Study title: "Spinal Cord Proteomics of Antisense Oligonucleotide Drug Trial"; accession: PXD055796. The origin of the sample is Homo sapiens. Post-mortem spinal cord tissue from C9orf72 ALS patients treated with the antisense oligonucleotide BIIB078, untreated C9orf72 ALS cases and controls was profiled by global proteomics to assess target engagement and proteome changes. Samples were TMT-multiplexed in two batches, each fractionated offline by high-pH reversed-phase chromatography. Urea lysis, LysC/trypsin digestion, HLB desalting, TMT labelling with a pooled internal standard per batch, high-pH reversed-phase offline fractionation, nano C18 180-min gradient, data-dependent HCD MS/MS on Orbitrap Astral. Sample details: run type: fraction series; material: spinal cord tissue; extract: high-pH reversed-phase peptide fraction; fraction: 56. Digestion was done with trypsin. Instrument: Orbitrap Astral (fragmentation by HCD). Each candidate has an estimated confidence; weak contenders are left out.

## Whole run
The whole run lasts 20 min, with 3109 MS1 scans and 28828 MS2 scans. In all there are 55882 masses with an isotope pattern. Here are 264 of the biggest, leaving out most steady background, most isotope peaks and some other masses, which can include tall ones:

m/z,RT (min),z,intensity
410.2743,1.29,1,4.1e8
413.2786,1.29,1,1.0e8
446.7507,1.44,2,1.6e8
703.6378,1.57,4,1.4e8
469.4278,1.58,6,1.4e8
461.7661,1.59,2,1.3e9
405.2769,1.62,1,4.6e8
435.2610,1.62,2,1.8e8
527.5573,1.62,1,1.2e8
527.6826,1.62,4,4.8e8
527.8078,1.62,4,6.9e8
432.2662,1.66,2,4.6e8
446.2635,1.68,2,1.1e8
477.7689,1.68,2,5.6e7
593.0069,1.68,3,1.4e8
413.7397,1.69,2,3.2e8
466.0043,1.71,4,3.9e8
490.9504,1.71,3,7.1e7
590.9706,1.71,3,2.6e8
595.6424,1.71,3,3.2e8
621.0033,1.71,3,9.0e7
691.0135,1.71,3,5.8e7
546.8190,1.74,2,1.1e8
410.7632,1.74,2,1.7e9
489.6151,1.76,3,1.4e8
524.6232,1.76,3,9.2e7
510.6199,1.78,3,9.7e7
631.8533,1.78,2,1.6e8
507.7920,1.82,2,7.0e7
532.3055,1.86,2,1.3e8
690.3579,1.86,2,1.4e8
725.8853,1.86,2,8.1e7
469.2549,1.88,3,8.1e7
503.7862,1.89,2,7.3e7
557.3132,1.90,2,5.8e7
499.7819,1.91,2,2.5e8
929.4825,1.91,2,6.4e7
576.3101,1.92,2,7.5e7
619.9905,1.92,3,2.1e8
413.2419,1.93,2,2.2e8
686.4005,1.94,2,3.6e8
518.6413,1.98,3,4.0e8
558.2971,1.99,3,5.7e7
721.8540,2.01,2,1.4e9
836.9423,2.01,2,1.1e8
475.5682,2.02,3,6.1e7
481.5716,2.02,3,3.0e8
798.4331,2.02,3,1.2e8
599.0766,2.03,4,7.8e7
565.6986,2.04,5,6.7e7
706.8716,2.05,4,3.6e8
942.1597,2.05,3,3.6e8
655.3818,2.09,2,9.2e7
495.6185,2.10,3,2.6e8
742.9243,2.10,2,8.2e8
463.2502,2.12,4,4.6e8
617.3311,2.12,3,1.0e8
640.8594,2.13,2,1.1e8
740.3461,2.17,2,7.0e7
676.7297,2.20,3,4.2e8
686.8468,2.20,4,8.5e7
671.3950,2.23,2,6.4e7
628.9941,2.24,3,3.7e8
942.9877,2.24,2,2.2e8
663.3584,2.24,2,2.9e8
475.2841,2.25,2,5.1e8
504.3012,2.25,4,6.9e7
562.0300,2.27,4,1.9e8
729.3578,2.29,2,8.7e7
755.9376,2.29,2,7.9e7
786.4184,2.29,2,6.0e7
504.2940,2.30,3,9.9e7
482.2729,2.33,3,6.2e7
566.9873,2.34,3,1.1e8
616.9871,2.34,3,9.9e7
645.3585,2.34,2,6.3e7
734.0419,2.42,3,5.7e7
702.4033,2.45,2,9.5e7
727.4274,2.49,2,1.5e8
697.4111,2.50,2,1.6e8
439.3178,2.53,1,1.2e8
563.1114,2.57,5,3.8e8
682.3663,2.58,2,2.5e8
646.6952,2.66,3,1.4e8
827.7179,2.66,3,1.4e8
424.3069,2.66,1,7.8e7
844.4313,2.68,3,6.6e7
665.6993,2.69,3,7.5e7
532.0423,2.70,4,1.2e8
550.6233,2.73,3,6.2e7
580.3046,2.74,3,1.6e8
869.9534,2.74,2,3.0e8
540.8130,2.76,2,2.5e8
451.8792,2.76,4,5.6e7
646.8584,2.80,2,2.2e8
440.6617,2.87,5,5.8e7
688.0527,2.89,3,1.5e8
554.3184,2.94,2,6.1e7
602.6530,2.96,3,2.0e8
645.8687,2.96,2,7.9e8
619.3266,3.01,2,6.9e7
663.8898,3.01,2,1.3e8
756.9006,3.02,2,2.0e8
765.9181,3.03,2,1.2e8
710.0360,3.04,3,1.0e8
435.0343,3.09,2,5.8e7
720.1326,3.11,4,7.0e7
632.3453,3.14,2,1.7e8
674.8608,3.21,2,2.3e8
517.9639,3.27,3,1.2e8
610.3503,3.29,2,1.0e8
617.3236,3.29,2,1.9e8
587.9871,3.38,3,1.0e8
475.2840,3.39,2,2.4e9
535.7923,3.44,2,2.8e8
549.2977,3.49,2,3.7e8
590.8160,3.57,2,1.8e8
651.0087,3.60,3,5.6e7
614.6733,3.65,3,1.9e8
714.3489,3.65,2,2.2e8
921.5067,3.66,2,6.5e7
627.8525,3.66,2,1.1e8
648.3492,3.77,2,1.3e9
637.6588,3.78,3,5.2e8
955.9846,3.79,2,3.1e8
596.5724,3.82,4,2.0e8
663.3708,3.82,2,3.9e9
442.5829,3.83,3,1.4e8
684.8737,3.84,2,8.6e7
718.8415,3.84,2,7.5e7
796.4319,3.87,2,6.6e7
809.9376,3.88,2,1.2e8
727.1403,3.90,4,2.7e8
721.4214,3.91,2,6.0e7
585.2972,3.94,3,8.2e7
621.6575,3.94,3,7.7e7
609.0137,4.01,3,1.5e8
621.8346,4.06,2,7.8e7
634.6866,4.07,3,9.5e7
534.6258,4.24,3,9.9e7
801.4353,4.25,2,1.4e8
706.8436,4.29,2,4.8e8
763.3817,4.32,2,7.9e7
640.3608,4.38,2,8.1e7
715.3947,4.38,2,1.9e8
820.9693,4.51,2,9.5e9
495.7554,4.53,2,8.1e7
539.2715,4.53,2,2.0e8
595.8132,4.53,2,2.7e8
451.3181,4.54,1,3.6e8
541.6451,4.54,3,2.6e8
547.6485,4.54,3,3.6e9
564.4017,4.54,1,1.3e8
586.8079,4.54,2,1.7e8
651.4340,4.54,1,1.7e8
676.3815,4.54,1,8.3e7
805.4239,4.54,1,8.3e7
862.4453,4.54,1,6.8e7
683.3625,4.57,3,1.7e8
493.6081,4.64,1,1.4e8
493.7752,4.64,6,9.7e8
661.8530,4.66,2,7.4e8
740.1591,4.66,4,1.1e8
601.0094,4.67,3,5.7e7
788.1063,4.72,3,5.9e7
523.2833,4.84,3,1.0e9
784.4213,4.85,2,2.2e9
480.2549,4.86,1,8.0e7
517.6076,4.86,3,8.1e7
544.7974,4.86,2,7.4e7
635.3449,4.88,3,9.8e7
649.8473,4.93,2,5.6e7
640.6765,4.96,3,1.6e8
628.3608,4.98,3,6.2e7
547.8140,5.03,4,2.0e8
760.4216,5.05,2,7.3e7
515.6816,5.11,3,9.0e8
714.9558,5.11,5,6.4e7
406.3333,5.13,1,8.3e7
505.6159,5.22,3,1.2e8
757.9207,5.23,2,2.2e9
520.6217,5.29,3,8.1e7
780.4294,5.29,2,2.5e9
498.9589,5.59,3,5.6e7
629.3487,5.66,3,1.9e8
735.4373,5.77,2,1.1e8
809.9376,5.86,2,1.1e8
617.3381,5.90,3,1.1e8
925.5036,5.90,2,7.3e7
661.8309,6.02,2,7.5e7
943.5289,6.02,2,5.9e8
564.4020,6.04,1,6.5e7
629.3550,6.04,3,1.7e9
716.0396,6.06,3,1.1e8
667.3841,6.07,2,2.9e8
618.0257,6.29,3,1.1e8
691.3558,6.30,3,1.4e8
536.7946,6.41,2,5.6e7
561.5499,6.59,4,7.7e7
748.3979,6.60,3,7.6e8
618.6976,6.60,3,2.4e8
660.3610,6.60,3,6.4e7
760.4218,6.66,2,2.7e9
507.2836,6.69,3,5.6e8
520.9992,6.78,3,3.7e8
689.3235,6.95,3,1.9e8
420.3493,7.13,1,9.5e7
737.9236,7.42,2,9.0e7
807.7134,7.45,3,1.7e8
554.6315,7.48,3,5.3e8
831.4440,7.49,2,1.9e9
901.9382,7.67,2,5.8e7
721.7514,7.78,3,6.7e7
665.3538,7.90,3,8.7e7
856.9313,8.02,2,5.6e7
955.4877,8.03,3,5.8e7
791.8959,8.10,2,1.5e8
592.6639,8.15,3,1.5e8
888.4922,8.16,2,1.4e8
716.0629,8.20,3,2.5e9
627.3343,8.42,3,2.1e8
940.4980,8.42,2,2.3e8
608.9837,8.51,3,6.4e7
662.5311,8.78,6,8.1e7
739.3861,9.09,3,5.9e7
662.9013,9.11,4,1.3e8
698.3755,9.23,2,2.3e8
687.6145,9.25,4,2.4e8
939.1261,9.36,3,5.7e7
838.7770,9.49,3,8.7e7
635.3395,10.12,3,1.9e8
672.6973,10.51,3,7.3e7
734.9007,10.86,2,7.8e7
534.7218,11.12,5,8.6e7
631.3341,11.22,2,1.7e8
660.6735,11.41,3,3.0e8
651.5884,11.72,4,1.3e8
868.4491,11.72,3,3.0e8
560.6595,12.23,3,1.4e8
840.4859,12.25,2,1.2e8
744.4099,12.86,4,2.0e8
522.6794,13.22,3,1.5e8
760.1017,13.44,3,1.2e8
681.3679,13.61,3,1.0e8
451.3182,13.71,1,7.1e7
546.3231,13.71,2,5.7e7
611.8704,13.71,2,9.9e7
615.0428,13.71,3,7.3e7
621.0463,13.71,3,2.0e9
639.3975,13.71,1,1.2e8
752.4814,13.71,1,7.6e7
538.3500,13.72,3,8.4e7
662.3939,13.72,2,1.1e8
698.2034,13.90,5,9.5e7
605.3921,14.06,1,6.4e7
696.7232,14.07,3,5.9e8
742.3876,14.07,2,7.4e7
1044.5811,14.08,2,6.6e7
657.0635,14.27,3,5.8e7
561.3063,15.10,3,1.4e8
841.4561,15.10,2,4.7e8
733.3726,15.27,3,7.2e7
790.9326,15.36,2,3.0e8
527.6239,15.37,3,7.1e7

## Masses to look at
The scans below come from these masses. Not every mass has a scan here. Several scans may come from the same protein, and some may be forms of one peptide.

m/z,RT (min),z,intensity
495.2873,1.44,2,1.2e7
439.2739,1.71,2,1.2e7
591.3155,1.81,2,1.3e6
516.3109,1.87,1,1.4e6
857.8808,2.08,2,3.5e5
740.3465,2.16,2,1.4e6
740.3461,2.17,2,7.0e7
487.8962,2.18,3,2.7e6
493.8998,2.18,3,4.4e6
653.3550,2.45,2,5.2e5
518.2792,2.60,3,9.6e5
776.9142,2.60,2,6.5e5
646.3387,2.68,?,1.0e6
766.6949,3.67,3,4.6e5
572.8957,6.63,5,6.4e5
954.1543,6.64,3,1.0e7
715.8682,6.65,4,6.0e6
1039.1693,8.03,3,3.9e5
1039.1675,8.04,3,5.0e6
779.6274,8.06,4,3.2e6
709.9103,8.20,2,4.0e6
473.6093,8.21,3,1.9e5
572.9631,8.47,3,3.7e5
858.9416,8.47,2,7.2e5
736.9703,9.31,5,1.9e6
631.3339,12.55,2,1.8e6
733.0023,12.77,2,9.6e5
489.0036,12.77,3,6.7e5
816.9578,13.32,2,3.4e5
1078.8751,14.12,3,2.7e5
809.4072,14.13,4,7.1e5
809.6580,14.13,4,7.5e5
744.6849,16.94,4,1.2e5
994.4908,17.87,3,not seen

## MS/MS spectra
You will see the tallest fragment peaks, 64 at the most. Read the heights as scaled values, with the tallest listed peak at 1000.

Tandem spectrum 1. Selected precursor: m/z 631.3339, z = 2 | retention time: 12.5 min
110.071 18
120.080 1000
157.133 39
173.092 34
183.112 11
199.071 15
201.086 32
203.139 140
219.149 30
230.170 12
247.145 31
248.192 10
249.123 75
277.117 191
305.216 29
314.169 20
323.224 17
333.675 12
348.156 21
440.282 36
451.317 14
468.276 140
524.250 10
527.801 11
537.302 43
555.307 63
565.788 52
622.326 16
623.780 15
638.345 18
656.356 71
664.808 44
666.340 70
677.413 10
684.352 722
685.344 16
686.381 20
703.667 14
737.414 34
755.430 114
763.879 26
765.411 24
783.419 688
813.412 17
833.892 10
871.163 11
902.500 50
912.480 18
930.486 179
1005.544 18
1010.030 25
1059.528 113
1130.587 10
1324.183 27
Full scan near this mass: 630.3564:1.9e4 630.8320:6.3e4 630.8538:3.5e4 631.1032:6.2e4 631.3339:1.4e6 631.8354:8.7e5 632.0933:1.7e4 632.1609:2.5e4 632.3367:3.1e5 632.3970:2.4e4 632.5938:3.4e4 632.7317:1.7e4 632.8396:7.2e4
Putative peptide: [+304.2071]-YSEVFEAI
Confidence: 0.99
Source protein: Casein kinase II subunit alpha' (CSNK2A2, P19784) (or a close relative)
Ion assignments: 120.080 imm(F), 684.352 b3, 783.419 b4, 277.117 int FE, 930.486 b5, 203.139 y2, 468.276 b1, 1059.528 b6, 249.123 int FE-28, 656.356 a3, 666.340 b3-18, 555.307 b2, 537.302 b2-18, 440.282 a1, 173.092 int EA-28, 201.086 int EA, 247.145 int VF, 219.149 int VF-28, 765.411 b4-18, 348.156 int FEA, 314.169 y3-18, 912.480 b5-18, 622.326 parent-18(2+)

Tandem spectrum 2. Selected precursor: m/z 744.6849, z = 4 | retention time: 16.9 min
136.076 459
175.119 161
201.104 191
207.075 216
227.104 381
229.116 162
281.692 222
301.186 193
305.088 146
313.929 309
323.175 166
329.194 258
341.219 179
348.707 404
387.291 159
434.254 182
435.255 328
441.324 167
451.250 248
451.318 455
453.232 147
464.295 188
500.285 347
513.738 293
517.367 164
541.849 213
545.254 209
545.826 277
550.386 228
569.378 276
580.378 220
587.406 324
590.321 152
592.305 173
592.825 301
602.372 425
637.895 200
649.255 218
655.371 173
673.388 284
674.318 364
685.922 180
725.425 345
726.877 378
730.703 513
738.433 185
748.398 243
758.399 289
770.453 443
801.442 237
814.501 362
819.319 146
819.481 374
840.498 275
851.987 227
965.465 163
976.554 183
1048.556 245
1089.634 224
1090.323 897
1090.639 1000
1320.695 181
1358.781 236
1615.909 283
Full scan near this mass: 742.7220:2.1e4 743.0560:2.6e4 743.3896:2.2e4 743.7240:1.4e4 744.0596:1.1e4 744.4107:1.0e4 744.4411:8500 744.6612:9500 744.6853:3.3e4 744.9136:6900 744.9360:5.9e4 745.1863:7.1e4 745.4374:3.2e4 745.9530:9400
Putative peptide: [+304.2071]-IVAPELYIAVGISGAIQHLAGM[+15.9949]K[+304.2071]
Confidence: 0.90
Source protein: Electron transfer flavoprotein subunit alpha, mitochondrial (ETFA, P13804)
Ion assignments: 1090.639 b7, 136.076 imm(Y), 451.318 y1, 814.501 b5, 673.388 y10(2+), 976.554 y6, 655.371 y3, 517.367 b2

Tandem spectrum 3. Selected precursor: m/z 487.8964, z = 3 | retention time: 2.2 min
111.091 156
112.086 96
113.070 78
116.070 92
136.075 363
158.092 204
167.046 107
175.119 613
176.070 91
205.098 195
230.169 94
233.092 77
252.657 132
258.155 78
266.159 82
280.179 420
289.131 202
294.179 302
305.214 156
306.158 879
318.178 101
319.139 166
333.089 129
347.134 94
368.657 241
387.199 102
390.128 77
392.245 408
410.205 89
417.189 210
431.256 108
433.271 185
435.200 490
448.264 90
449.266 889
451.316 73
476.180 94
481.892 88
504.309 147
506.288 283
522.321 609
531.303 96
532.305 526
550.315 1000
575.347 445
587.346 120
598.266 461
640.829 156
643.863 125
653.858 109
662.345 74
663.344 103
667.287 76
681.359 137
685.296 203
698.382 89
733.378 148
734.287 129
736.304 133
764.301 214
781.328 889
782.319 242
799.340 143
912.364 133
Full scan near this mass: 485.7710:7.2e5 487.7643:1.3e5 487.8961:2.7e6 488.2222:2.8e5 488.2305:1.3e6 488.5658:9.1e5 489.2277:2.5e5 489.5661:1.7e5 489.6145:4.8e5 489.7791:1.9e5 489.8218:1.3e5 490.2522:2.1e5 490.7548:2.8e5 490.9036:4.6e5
Putative peptide: [+304.2071]-SGTMNS[-18.0106]YEMR
Confidence: 0.70
Source protein: Calpain-2 catalytic subunit (CAPN2, P17655), if the peptide is right
Ion assignments: 550.315 b3, 449.266 b2, 781.328 y6, 306.158 y2, 175.119 y1, 522.321 a3, 532.305 b3-18, 435.200 y3, 598.266 y4, 392.245 b1, 136.075 imm(Y), 764.301 y6-17, 417.189 y3-18, 158.092 y1-17, 289.131 y2-17, 205.098 int S[-18.0106]Y-28, 305.214 whole tag, 681.359 b4, 912.364 y7, 431.256 b2-18, 663.344 b4-18, 112.086 imm(R-17), 476.180 int NS[-18.0106]YE, 347.134 int NS[-18.0106]Y, 481.892 parent-18(3+), 233.092 int S[-18.0106]Y, 667.287 y5

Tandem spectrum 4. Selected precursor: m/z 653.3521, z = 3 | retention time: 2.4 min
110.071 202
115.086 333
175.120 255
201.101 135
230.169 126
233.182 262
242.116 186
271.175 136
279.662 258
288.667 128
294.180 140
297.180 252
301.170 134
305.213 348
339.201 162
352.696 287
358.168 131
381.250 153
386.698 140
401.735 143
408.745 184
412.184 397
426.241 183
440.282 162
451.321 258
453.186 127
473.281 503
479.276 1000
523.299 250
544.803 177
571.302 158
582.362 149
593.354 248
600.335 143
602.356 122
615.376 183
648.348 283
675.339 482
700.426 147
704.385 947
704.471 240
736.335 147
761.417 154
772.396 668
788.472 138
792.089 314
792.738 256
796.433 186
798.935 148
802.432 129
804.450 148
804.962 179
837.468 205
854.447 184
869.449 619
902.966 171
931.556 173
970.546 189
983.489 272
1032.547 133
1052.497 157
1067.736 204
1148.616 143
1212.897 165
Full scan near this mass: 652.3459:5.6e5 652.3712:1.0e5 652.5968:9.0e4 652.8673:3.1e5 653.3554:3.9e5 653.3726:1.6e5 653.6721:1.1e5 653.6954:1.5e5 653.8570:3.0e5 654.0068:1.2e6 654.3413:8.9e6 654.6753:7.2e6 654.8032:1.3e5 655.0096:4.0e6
Putative peptide: [+304.2071]-SSPQIRN[+0.9840]PPSDAVQR via the M+1 peak
Confidence: 0.85
Source protein: Peripheral plasma membrane protein CASK (CASK, O14936)
Ion assignments: 479.276 b2, 704.385 b4, 772.396 y7, 869.449 y8, 473.281 y4, 675.339 y6, 305.213 whole tag, 175.120 y1, 544.803 b7(2+), 339.201 int PQI, 386.698 y7(2+)

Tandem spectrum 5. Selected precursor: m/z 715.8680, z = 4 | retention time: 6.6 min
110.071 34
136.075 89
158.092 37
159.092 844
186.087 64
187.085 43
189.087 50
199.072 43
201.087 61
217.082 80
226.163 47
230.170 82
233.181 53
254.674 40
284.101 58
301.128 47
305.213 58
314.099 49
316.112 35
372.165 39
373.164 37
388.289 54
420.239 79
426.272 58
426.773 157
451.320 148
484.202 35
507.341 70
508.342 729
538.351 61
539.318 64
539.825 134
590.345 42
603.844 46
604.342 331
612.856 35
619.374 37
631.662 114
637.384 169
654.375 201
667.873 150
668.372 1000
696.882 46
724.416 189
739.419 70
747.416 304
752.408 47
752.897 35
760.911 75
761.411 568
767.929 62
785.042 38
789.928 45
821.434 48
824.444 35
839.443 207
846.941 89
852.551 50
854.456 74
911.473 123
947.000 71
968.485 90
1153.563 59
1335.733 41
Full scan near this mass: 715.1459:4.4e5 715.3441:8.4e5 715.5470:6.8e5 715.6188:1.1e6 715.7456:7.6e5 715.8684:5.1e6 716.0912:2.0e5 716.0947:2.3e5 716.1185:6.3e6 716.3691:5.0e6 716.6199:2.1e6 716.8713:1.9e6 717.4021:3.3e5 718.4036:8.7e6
Putative peptide: [+304.2071]-DK[+304.2071]PEEQWWNAEDSEGK[+304.2071]
Confidence: 0.99
Source protein: Adapter molecule crk (CRK, P46108)
Ion assignments: 668.372 b6(2+), 159.092 imm(W), 508.342 y2, 761.411 b7(2+), 604.342 b5(2+), 839.443 y5, 724.416 y4, 637.384 y3, 426.773 b2(2+), 451.320 y1, 539.825 b4(2+), 911.473 b9(2+), 968.485 y6, 217.082 int SE, 420.239 b1, 854.456 b8(2+), 947.000 b10(2+), 186.087 int NA, 201.087 int AE, 1153.563 y8, 305.213 whole tag, 852.551 b2, 189.087 int SE-28, 821.434 y5-18, 752.408 b7-18(2+), 226.163 y1(2+), 301.128 int WN, 199.072 int SE-18, 1335.733 b6, 254.674 y2(2+), 372.165 int WNA, 373.164 int WW, 619.374 y3-18, 158.092 int NA-28, 752.897 b7-17(2+), 484.202 int PEEQ, 316.112 int AED

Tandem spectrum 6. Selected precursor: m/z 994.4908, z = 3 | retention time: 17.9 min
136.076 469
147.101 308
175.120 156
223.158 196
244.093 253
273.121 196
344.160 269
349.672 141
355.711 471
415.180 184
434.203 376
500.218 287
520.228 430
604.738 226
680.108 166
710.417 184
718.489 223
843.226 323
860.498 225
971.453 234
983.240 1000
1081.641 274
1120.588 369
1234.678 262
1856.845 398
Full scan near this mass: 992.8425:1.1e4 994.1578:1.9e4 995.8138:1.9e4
Putative peptide: [+304.2071]-LVDVEEMNYMAAEGEGEVC[+57.0215]VK[+304.2071] via the M+1 peak
Confidence: 0.30
Source protein: Long-chain-fatty-acid--CoA ligase 1 (ACSL1, P33121), if the peptide is right
Ion assignments: 355.711 y3(2+), 136.076 imm(Y), 1856.845 b14, 1120.588 b7, 244.093 int GEG, 860.498 b5, 415.180 int EGEV, 710.417 y3

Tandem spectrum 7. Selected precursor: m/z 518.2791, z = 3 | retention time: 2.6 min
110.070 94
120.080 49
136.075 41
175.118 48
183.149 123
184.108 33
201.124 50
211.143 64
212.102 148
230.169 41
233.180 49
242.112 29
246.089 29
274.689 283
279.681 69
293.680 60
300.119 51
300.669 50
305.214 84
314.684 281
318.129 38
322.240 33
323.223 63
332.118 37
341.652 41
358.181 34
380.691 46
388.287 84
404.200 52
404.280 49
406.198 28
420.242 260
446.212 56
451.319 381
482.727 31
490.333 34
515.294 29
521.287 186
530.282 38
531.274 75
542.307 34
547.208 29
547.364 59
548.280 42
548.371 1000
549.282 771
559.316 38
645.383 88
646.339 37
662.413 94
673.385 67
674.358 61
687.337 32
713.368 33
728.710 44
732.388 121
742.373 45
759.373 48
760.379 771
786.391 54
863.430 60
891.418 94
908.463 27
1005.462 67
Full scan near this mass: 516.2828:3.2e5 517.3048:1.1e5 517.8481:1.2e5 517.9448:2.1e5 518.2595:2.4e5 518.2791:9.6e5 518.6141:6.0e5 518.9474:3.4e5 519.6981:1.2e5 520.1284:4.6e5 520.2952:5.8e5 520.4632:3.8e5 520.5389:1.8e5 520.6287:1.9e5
Putative peptide: [+304.2071]-DEPNMNPK[+304.2071]
Confidence: 0.99
Source protein: Myoferlin (MYOF, Q9NZM1) (or a close relative)
Ion assignments: 548.371 y2, 549.282 b2, 760.379 b4, 451.319 y1, 274.689 y2(2+), 420.242 b1, 521.287 a2, 212.102 int PN, 732.388 a4, 891.418 b5, 662.413 y3, 645.383 y3-17, 305.214 whole tag, 531.274 b2-18, 1005.462 b6, 863.430 a5, 742.373 b4-18, 646.339 b3, 184.108 int PN-28, 246.089 int NM

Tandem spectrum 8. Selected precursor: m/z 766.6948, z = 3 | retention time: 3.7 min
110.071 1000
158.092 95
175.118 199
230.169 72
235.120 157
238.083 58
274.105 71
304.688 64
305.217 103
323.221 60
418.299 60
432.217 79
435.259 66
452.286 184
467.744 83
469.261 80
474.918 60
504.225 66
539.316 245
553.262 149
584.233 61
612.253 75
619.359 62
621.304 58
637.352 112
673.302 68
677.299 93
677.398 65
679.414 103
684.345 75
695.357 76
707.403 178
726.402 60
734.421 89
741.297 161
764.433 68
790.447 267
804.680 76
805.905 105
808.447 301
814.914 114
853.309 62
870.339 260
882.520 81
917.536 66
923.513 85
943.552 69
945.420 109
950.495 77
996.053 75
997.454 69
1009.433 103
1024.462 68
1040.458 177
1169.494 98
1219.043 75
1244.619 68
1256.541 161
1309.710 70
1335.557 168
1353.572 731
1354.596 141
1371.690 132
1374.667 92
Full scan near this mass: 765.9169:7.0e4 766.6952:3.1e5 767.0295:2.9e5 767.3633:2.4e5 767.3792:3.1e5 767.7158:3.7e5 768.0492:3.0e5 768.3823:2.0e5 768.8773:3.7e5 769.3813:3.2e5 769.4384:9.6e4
Putative peptide: [+304.2071]-FSPATHPSEGLEENYC[+57.0215]R
Confidence: 0.99
Source protein: Plasminogen (PLG, P00747)
Ion assignments: 110.071 imm(H), 1353.572 y11, 808.447 b5, 790.447 b5-18, 870.339 y6, 539.316 b2, 175.118 y1, 452.286 b1, 707.403 b4, 1040.458 y8, 1335.557 y11-18, 741.297 y5, 1256.541 y10, 235.120 int HP, 1169.494 y9, 158.092 y1-17, 677.299 y11(2+), 612.253 y4, 274.105 int SEG, 853.309 y6-17

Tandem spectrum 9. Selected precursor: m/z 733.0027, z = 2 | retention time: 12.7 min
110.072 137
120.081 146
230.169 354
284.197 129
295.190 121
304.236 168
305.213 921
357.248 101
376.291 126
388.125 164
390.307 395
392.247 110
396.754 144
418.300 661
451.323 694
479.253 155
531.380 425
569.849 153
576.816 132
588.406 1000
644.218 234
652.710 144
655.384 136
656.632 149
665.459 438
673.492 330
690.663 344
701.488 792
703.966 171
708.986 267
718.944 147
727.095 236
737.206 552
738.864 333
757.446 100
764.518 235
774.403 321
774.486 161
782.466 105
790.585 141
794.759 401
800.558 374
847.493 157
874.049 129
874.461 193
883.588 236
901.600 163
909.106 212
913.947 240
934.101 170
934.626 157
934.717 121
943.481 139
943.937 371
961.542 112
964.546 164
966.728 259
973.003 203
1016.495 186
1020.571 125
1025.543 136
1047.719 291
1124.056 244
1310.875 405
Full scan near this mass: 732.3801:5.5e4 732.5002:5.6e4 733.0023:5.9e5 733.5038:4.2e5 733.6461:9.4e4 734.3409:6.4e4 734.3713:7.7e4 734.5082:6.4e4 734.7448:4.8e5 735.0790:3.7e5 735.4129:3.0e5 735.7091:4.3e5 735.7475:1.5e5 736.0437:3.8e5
Putative peptide: [+304.2071]-LIGIVTLK[+304.2071]
Confidence: 0.99
Source protein: Chloride channel protein 2 (CLCN2, P51788)
Ion assignments: 588.406 b3, 305.213 whole tag, 701.488 b4, 451.323 y1, 418.300 b1, 665.459 y3, 531.380 b2, 390.307 a1, 800.558 b5, 673.492 a4, 1047.719 y7, 883.588 b6-18, 764.518 y4, 901.600 b6, 934.626 y6, 284.197 int IGI

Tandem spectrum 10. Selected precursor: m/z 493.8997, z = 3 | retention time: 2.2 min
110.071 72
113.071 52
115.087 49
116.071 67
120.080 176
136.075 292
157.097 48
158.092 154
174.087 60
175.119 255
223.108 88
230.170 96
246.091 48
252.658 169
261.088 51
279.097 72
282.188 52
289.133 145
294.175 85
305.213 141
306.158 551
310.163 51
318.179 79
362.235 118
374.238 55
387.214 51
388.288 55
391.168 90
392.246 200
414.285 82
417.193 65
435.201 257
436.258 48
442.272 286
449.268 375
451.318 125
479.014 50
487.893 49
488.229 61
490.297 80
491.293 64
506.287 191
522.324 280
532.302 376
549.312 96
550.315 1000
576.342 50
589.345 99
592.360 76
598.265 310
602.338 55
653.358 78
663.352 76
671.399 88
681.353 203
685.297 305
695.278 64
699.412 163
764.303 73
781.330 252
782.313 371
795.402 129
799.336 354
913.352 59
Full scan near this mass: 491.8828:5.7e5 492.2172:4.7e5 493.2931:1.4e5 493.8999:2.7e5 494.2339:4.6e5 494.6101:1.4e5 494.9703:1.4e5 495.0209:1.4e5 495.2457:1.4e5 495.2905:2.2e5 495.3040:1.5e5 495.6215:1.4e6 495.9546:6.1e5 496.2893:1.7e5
Putative peptide: [+304.2071]-SGTMNSYEMR
Confidence: 0.99
Source protein: Calpain-2 catalytic subunit (CAPN2, P17655)
Ion assignments: 550.315 b3, 306.158 y2, 532.302 b3-18, 449.268 b2, 782.313 y6-17, 799.336 y6, 598.265 y4, 685.297 y5, 136.075 imm(Y), 522.324 a3, 435.201 y3, 175.119 y1, 781.330 y6-18, 681.353 b4, 392.246 b1, 158.092 y1-17, 289.133 y2-17, 305.213 whole tag, 795.402 b5, 391.168 y6-18(2+), 653.358 a4, 663.352 b4-18, 417.193 y3-18, 488.229 parent-17(3+), 913.352 y7-17, 261.088 int EM, 487.893 parent-18(3+), 246.091 int MN

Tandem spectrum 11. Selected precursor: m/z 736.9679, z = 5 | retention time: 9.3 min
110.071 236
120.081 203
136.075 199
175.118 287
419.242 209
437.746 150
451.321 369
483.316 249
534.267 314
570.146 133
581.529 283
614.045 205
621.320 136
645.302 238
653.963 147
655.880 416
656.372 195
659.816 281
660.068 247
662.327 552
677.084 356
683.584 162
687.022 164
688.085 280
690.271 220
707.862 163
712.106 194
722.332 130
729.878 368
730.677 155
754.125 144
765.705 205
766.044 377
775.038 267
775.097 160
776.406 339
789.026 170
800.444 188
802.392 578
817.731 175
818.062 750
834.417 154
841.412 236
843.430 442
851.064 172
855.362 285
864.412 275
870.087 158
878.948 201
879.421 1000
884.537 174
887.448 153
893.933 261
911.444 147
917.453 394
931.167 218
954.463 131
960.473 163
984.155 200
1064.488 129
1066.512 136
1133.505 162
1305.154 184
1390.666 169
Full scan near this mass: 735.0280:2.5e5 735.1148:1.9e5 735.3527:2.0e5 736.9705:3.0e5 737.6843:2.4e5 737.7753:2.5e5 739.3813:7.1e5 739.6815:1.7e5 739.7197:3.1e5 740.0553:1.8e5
Putative peptide: [+304.2071]-DK[+304.2071]LESEMEDAYHEHQAN[+0.9840]LLRQDLMR
Confidence: 0.60
Could also be: [+304.2071]-DK[+304.2071]LESEMEDAYHEHQ[+0.9840]ANLLRQDLMR (confidence 0.20); [+304.2071]-DK[+304.2071]LESEMEDAYHEHQANLLRQDLMR via the M+1 peak (confidence 0.05)
A deamidated peptide is hard to tell from a heavier isotope of the unmodified one.
Source protein: Splicing factor, proline- and glutamine-rich (SFPQ, P23246)
Ion assignments for the first candidate: 662.327 y5, 843.430 b9(2+), 655.880 b6(2+), 917.453 b18(3+), 534.267 y4, 175.118 y1, 775.038 b14(3+), 483.316 b3(2+), 645.302 y5-17, 110.071 imm(H), 841.412 b16(3+), 419.242 y3, 878.948 b10(2+), 136.075 imm(Y), 817.731 b15(3+), 960.473 b11(2+), 834.417 b9-18(2+), 954.463 y15-17(2+)

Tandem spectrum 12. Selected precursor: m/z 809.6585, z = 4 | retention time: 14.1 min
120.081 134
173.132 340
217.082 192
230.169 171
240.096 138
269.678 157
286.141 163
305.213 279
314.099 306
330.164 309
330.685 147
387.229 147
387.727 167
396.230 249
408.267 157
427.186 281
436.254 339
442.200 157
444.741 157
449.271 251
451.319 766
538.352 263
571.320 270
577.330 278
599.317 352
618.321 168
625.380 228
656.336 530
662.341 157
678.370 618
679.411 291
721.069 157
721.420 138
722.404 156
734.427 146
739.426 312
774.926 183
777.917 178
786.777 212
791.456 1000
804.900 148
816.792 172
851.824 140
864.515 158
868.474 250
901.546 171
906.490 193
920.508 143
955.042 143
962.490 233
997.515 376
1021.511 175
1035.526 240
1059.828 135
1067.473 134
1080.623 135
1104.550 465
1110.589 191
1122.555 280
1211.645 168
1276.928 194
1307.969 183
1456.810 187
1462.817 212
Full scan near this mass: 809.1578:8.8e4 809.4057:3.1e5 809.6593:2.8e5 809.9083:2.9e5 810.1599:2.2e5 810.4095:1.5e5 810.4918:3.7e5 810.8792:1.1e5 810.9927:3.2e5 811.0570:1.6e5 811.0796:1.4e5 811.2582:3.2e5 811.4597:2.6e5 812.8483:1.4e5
Putative peptide: [+304.2071]-GSQTIDESLSELAEQMTIEENSSK[+304.2071] via the M+1 peak
Confidence: 0.99
Source protein: Cyclin-dependent kinase 17 (CDK17, Q00537)
Ion assignments: 791.456 b5, 451.319 y1, 678.370 b4, 1104.550 b8-18, 997.515 y6, 739.426 y4, 330.164 int TID, 1122.555 b8, 305.213 whole tag, 577.330 b3, 538.352 y2, 449.271 b2, 868.474 y5, 1035.526 b7, 625.380 y3, 906.490 b6, 217.082 int ES, 1110.589 y7, 1211.645 y8, 269.678 y2(2+), 722.404 y4-17, 804.900 parent-18(4+), 721.420 y4-18

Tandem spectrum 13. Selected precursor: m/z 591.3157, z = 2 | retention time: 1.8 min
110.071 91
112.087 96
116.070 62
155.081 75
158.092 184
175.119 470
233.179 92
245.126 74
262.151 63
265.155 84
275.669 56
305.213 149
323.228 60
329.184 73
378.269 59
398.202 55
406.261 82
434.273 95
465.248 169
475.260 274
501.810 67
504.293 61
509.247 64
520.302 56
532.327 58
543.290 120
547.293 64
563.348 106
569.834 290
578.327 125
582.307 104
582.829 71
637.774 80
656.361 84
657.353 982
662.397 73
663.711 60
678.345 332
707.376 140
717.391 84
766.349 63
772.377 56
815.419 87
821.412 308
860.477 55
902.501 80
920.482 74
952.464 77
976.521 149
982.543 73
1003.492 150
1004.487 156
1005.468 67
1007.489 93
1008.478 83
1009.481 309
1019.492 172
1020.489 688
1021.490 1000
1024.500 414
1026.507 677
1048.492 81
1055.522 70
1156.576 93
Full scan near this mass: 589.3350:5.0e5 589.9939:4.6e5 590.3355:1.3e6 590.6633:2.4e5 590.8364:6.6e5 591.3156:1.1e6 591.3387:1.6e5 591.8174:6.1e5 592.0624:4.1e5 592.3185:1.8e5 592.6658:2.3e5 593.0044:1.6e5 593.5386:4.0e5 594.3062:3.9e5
Putative peptide: [+304.2071]-C[+57.0215]IENVSR
Confidence: 0.99
Source protein: RING finger and CHY zinc finger domain-containing protein 1 (RCHY1, Q96PM5)
Ion assignments: 175.119 y1, 821.412 b4, 475.260 y4, 158.092 y1-17, 465.248 b1, 305.213 whole tag, 707.376 b3, 578.327 b2, 582.307 parent-18(2+), 112.087 imm(R-17), 717.391 y6, 245.126 y2-17, 920.482 b5, 262.151 y2

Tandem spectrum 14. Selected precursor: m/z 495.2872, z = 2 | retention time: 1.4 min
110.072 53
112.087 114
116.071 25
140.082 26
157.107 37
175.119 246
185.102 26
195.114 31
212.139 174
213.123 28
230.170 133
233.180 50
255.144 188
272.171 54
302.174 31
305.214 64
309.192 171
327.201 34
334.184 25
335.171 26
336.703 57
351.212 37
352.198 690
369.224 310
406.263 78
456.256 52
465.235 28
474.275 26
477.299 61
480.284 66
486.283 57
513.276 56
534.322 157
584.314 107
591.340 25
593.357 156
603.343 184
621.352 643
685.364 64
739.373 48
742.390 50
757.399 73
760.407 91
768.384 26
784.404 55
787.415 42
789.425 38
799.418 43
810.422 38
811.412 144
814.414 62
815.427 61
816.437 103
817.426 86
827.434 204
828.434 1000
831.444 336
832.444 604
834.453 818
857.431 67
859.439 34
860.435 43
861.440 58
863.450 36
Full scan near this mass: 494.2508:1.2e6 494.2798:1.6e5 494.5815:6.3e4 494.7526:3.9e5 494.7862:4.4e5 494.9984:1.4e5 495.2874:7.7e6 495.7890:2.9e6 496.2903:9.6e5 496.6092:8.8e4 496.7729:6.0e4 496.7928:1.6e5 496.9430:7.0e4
Putative peptide: [+304.2071]-TAGSPPR
Confidence: 0.99
Source protein: Endothelin receptor type B (EDNRB, P24530)
Ion assignments: 352.198 y3-17, 621.352 b4, 369.224 y3, 175.119 y1, 255.144 y2-17, 603.343 b4-18, 534.322 b3, 593.357 a4, 112.087 imm(R-17), 584.314 y6, 406.263 b1, 305.214 whole tag, 477.299 b2, 486.283 parent-18(2+), 513.276 y5, 272.171 y2, 456.256 y4, 351.212 y3-18, 157.107 y1-18

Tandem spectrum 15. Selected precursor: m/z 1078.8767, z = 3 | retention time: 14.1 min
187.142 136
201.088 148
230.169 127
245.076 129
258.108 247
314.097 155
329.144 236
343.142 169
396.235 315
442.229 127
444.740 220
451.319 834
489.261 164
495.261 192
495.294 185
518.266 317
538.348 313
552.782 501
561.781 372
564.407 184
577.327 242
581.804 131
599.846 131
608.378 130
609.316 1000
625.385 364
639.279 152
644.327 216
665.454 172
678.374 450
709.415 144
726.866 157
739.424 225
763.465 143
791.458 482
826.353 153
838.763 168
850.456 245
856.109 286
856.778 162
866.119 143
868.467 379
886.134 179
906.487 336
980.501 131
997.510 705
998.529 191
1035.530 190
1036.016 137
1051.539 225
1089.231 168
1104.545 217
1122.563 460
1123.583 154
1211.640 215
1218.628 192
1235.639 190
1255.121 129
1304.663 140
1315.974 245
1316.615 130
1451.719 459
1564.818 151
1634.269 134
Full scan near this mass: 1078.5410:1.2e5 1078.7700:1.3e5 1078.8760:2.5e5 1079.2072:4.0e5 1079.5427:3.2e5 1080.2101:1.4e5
Putative peptide: [+304.2071]-GSQTIDESLSELAEQMTIEENSSK[+304.2071]
Confidence: 0.99
Source protein: Cyclin-dependent kinase 17 (CDK17, Q00537)
Ion assignments: 451.319 y1, 997.510 y6, 791.458 b5, 1122.563 b8, 1451.719 b11, 678.374 b4, 868.467 y5, 625.385 y3, 906.487 b6, 538.348 y2, 258.108 int EQ, 850.456 y5-18, 577.327 b3, 329.144 int AEQ, 739.424 y4, 1104.545 b8-18, 1211.640 y8, 1218.628 b9-17, 1235.639 b9, 1035.530 b7, 726.866 y10-18(2+), 1564.818 b12, 201.088 int AE, 763.465 a5, 1304.663 b10-18, 980.501 y6-17, 245.076 int DE, 442.229 int LAEQ

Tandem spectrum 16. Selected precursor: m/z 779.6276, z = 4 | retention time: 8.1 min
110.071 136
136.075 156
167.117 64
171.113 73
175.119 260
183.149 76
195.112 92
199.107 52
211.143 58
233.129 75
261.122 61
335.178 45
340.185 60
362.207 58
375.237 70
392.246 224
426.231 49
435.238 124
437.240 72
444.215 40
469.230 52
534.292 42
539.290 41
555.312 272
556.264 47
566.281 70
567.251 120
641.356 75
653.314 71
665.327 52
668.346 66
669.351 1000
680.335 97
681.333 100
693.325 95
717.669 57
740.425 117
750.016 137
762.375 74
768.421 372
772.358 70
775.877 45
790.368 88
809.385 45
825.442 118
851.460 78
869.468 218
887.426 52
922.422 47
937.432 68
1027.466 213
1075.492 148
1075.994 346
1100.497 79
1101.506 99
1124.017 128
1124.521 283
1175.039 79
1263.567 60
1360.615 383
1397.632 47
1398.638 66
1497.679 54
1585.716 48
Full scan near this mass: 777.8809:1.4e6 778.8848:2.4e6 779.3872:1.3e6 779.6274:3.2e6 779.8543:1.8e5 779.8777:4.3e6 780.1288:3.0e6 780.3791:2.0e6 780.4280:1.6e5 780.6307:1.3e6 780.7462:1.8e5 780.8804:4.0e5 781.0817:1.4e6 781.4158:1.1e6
Putative peptide: [+304.2071]-SYNVTPPPIEESHPYYQEIYNDR
Confidence: 0.99
Source protein: Bisphosphoglycerate mutase (BPGM, P07738)
Ion assignments: 669.351 b3, 1360.615 y10, 768.421 b4, 1075.994 y17(2+)+i, 1124.521 y18(2+)+i, 555.312 b2, 175.119 y1, 392.246 b1, 869.468 b5, 136.075 imm(Y), 1075.492 y17(2+), 110.071 imm(H), 1124.017 y18(2+), 567.251 y4, 740.425 a4, 1101.506 y8+i, 680.335 y5, 195.112 int PP, 1100.497 y8, 851.460 b5-18, 183.149 int PI-28, 233.129 int PY-28, 641.356 a3, 171.113 int TP-28, 437.240 int PPIE, 653.314 int PPIEES, 566.281 int PPIEE, 937.432 y7, 167.117 int PP-28, 261.122 int PY, 1263.567 y9, 340.185 int PIE, 211.143 int PI, 1497.679 y11, 469.230 int PIEE, 199.107 int TP, 556.264 int PIEES, 809.385 y6, 534.292 int PPPIE

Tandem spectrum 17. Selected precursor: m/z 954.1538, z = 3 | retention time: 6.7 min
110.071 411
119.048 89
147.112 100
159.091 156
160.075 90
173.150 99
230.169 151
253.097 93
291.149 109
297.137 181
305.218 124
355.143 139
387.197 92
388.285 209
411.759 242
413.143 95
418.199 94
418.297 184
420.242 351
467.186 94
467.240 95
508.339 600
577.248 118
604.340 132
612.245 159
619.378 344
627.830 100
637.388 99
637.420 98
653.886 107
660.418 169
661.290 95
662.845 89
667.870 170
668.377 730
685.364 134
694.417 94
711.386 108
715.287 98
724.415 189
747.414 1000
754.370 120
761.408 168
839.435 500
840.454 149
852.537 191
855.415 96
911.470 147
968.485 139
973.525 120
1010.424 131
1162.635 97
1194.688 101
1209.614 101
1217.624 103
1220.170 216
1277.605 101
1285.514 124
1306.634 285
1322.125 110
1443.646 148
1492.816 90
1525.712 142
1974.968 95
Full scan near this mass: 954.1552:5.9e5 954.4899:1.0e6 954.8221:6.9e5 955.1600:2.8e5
Same neutral mass as scan 5, at another charge and at about the same time. Shared peaks include scan 5's b6(2+), b7(2+), b9(2+), y2, y3, y4, y5 and y6.
Putative peptide: [+304.2071]-DK[+304.2071]PEEQWWNAEDSEGK[+304.2071]
Confidence: 0.99
Source protein: Adapter molecule crk (CRK, P46108)
Ion assignments: 668.377 b6(2+), 508.339 y2, 839.435 y5, 420.242 b1, 619.378 y3-18, 852.537 b2, 724.415 y4, 761.408 b7(2+), 159.091 imm(W), 911.470 b9(2+), 1525.712 y10, 968.485 y6, 604.340 b5(2+), 754.370 y10-18(2+), 637.388 y3

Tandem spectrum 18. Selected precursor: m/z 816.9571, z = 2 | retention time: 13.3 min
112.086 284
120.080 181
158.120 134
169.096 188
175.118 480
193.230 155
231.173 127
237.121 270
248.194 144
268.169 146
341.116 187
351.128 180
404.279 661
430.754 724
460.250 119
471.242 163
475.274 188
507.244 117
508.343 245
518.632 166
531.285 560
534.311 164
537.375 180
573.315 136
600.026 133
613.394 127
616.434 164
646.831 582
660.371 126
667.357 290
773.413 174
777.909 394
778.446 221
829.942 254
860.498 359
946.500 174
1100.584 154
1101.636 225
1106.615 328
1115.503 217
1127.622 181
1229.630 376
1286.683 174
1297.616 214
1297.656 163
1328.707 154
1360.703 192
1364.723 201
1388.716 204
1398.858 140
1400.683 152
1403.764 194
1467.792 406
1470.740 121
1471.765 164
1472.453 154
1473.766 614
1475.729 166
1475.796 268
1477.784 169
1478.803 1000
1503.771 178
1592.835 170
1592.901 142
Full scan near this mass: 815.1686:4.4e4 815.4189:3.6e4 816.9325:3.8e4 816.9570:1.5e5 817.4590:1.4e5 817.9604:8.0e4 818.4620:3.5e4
Putative peptide: [+304.2071]-VEEVVLEAIGDR
Confidence: 0.99
Source protein: Paralemmin-3 (PALM3, A6NDB9)
Ion assignments: 404.279 b1, 531.285 y5, 175.118 y1, 1229.630 y11, 860.498 b5, 112.086 imm(R-17), 773.413 y7, 1100.584 y10, 460.250 y4

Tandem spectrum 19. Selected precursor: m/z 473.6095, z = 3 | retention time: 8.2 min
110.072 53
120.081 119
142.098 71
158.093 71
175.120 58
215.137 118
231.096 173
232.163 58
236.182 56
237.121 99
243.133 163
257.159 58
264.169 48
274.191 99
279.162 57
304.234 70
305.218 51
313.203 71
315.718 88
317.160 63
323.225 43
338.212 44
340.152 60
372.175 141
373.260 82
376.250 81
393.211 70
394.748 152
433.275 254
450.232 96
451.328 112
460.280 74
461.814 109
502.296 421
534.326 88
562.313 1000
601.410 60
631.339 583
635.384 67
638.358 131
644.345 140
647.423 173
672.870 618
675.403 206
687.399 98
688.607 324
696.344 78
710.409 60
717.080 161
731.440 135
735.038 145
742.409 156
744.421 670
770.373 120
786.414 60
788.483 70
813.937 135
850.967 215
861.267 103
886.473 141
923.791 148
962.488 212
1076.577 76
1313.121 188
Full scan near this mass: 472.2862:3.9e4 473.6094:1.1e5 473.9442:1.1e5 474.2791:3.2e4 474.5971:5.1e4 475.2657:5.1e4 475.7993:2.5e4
Putative peptide: [+304.2071]-QEILEEVVR
Confidence: 0.99
Source protein: Ena/VASP-like protein (EVL, Q9UI08)
Ion assignments: 562.313 b2, 744.421 y6, 631.339 y5, 502.296 y4, 433.275 b1, 675.403 b3, 372.175 int LEE, 274.191 y2, 534.326 a2, 373.260 y3, 158.093 y1-17, 788.483 b4, 175.120 y1, 257.159 y2-17

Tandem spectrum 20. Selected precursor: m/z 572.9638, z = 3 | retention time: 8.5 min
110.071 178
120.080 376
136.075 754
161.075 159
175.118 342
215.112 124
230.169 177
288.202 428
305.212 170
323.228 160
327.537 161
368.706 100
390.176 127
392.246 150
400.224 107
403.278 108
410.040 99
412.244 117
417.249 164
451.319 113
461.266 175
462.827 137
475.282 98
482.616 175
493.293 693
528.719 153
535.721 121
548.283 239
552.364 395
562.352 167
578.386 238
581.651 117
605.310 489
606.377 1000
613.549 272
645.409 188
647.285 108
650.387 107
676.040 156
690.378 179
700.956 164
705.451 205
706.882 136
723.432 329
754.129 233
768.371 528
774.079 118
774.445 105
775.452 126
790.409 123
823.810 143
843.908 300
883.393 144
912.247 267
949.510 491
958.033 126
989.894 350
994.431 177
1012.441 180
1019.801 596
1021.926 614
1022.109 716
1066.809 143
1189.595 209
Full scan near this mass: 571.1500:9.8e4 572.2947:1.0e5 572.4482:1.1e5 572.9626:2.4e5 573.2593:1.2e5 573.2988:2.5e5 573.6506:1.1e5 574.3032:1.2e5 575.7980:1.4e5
Putative peptide: [+304.2071]-STLVEDYGMELR
Confidence: 0.99
Source protein: 26S proteasome non-ATPase regulatory subunit 12 (PSMD12, O00232)
Ion assignments: 606.377 b3, 136.075 imm(Y), 493.293 b2, 768.371 y6, 949.510 b6, 605.310 y5, 288.202 y2, 175.118 y1, 548.283 y4, 578.386 a3, 705.451 b4, 1012.441 y8, 994.431 y8-18, 305.212 whole tag, 417.249 y3, 392.246 b1, 883.393 y7, 400.224 y3-17, 475.282 b2-18

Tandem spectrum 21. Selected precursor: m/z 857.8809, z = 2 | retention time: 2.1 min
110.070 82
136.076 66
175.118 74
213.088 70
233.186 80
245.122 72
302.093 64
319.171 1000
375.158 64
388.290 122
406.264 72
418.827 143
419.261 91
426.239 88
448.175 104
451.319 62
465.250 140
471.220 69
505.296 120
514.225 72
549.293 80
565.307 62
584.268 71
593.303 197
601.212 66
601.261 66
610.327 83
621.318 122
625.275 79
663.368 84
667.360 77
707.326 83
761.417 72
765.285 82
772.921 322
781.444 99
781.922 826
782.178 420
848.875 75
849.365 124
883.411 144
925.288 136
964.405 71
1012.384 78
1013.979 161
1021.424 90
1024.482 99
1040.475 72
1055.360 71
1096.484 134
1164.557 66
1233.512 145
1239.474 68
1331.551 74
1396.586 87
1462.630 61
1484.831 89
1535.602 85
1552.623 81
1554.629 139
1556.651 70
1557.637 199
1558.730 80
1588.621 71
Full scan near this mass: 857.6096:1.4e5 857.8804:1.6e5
Putative peptide: [+304.2071]-C[+57.0215]QTGC[+57.0215]WSPDGSR
Confidence: 0.99
Source protein: Aladin (AAAS, Q9NRG9)
Ion assignments: 319.171 y3, 593.303 b2, 1233.512 y11-17, 465.250 b1, 849.365 parent-17(2+), 1021.424 y9, 1396.586 b9, 848.875 parent-18(2+), 175.118 y1, 514.225 y5-17, 245.122 y2-17, 964.405 y8, 601.261 y6-17, 565.307 a2

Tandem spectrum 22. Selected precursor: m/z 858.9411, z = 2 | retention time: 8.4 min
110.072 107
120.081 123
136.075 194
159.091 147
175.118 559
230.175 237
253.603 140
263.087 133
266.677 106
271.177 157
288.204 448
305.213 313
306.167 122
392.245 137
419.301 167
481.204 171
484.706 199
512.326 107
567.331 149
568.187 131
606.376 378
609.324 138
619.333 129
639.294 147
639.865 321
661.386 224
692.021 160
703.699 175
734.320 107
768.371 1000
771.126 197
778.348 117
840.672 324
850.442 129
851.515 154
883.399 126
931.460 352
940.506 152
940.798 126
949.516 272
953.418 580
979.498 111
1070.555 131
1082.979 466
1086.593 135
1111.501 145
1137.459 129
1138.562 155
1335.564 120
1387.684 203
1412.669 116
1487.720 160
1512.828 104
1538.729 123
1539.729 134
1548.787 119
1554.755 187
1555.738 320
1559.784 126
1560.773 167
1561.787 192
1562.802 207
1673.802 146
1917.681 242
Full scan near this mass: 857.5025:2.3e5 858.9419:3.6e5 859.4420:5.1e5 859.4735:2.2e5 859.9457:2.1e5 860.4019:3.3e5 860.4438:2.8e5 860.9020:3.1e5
Same neutral mass as scan 20, at another charge and at about the same time. Shared peaks include scan 20's b1, b3, b6, y1, y2, y6 and y7.
Putative peptide: [+304.2071]-STLVEDYGMELR
Confidence: 0.99
Source protein: 26S proteasome non-ATPase regulatory subunit 12 (PSMD12, O00232)
Ion assignments: 768.371 y6, 175.118 y1, 288.204 y2, 606.376 b3, 305.213 whole tag, 949.516 b6, 136.075 imm(Y), 271.177 y2-17, 1111.501 y9, 392.245 b1, 850.442 parent-17(2+), 883.399 y7

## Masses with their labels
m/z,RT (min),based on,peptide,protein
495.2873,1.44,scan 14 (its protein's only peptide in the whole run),[+304.2071]-TAGSPPR,EDNRB (rests on one peptide)
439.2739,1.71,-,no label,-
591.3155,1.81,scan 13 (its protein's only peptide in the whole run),[+304.2071]-C[+57.0215]IENVSR,RCHY1 (rests on one peptide)
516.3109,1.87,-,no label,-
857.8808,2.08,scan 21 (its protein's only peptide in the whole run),[+304.2071]-C[+57.0215]QTGC[+57.0215]WSPDGSR,AAAS (rests on one peptide)
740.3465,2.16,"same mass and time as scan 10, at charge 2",[+304.2071]-SGTMNSYEMR,CAPN2
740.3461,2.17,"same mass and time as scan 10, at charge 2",[+304.2071]-SGTMNSYEMR,CAPN2
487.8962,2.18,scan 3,[+304.2071]-SGTMNS[-18.0106]YEMR (uncertain),"CAPN2, if the peptide is right"
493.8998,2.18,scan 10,[+304.2071]-SGTMNSYEMR,CAPN2
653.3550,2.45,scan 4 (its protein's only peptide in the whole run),[+304.2071]-SSPQIRN[+0.9840]PPSDAVQR via the M+1 peak,CASK (rests on one peptide)
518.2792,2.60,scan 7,[+304.2071]-DEPNMNPK[+304.2071],MYOF (or a close relative)
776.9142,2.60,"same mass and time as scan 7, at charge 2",[+304.2071]-DEPNMNPK[+304.2071],MYOF (or a close relative)
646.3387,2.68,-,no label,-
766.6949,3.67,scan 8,[+304.2071]-FSPATHPSEGLEENYC[+57.0215]R,PLG
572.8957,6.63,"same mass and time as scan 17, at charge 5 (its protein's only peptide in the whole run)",[+304.2071]-DK[+304.2071]PEEQWWNAEDSEGK[+304.2071],CRK (rests on one peptide)
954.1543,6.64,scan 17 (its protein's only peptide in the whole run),[+304.2071]-DK[+304.2071]PEEQWWNAEDSEGK[+304.2071],CRK (rests on one peptide)
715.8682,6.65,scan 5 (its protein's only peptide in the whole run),[+304.2071]-DK[+304.2071]PEEQWWNAEDSEGK[+304.2071],CRK (rests on one peptide)
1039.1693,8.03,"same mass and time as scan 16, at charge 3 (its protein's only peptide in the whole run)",[+304.2071]-SYNVTPPPIEESHPYYQEIYNDR,BPGM (rests on one peptide)
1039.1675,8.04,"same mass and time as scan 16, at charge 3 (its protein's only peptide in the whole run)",[+304.2071]-SYNVTPPPIEESHPYYQEIYNDR,BPGM (rests on one peptide)
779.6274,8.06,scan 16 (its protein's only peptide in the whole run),[+304.2071]-SYNVTPPPIEESHPYYQEIYNDR,BPGM (rests on one peptide)
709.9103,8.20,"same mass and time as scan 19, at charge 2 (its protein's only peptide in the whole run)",[+304.2071]-QEILEEVVR,EVL (rests on one peptide)
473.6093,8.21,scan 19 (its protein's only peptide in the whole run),[+304.2071]-QEILEEVVR,EVL (rests on one peptide)
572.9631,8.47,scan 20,[+304.2071]-STLVEDYGMELR,PSMD12
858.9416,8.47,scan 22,[+304.2071]-STLVEDYGMELR,PSMD12
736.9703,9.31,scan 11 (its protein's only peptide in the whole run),[+304.2071]-DK[+304.2071]LESEMEDAYHEHQAN[+0.9840]LLRQDLMR (uncertain),SFPQ (rests on one peptide)
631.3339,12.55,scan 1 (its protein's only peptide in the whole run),[+304.2071]-YSEVFEAI,CSNK2A2 (or a close relative) (rests on one peptide)
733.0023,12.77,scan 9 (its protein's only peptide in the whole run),[+304.2071]-LIGIVTLK[+304.2071],CLCN2 (rests on one peptide)
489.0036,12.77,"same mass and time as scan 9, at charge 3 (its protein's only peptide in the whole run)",[+304.2071]-LIGIVTLK[+304.2071],CLCN2 (rests on one peptide)
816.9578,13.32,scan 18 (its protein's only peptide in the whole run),[+304.2071]-VEEVVLEAIGDR,PALM3 (rests on one peptide)
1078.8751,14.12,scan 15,[+304.2071]-GSQTIDESLSELAEQMTIEENSSK[+304.2071],CDK17
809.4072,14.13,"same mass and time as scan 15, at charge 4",[+304.2071]-GSQTIDESLSELAEQMTIEENSSK[+304.2071],CDK17
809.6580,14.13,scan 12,[+304.2071]-GSQTIDESLSELAEQMTIEENSSK[+304.2071] via the M+1 peak,CDK17
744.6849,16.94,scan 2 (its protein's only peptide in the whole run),[+304.2071]-IVAPELYIAVGISGAIQHLAGM[+15.9949]K[+304.2071],ETFA (rests on one peptide)
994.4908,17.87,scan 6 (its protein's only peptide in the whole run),[+304.2071]-LVDVEEMNYMAAEGEGEVC[+57.0215]VK[+304.2071] via the M+1 peak (only a guess),"ACSL1, if the peptide is right (rests on one peptide)"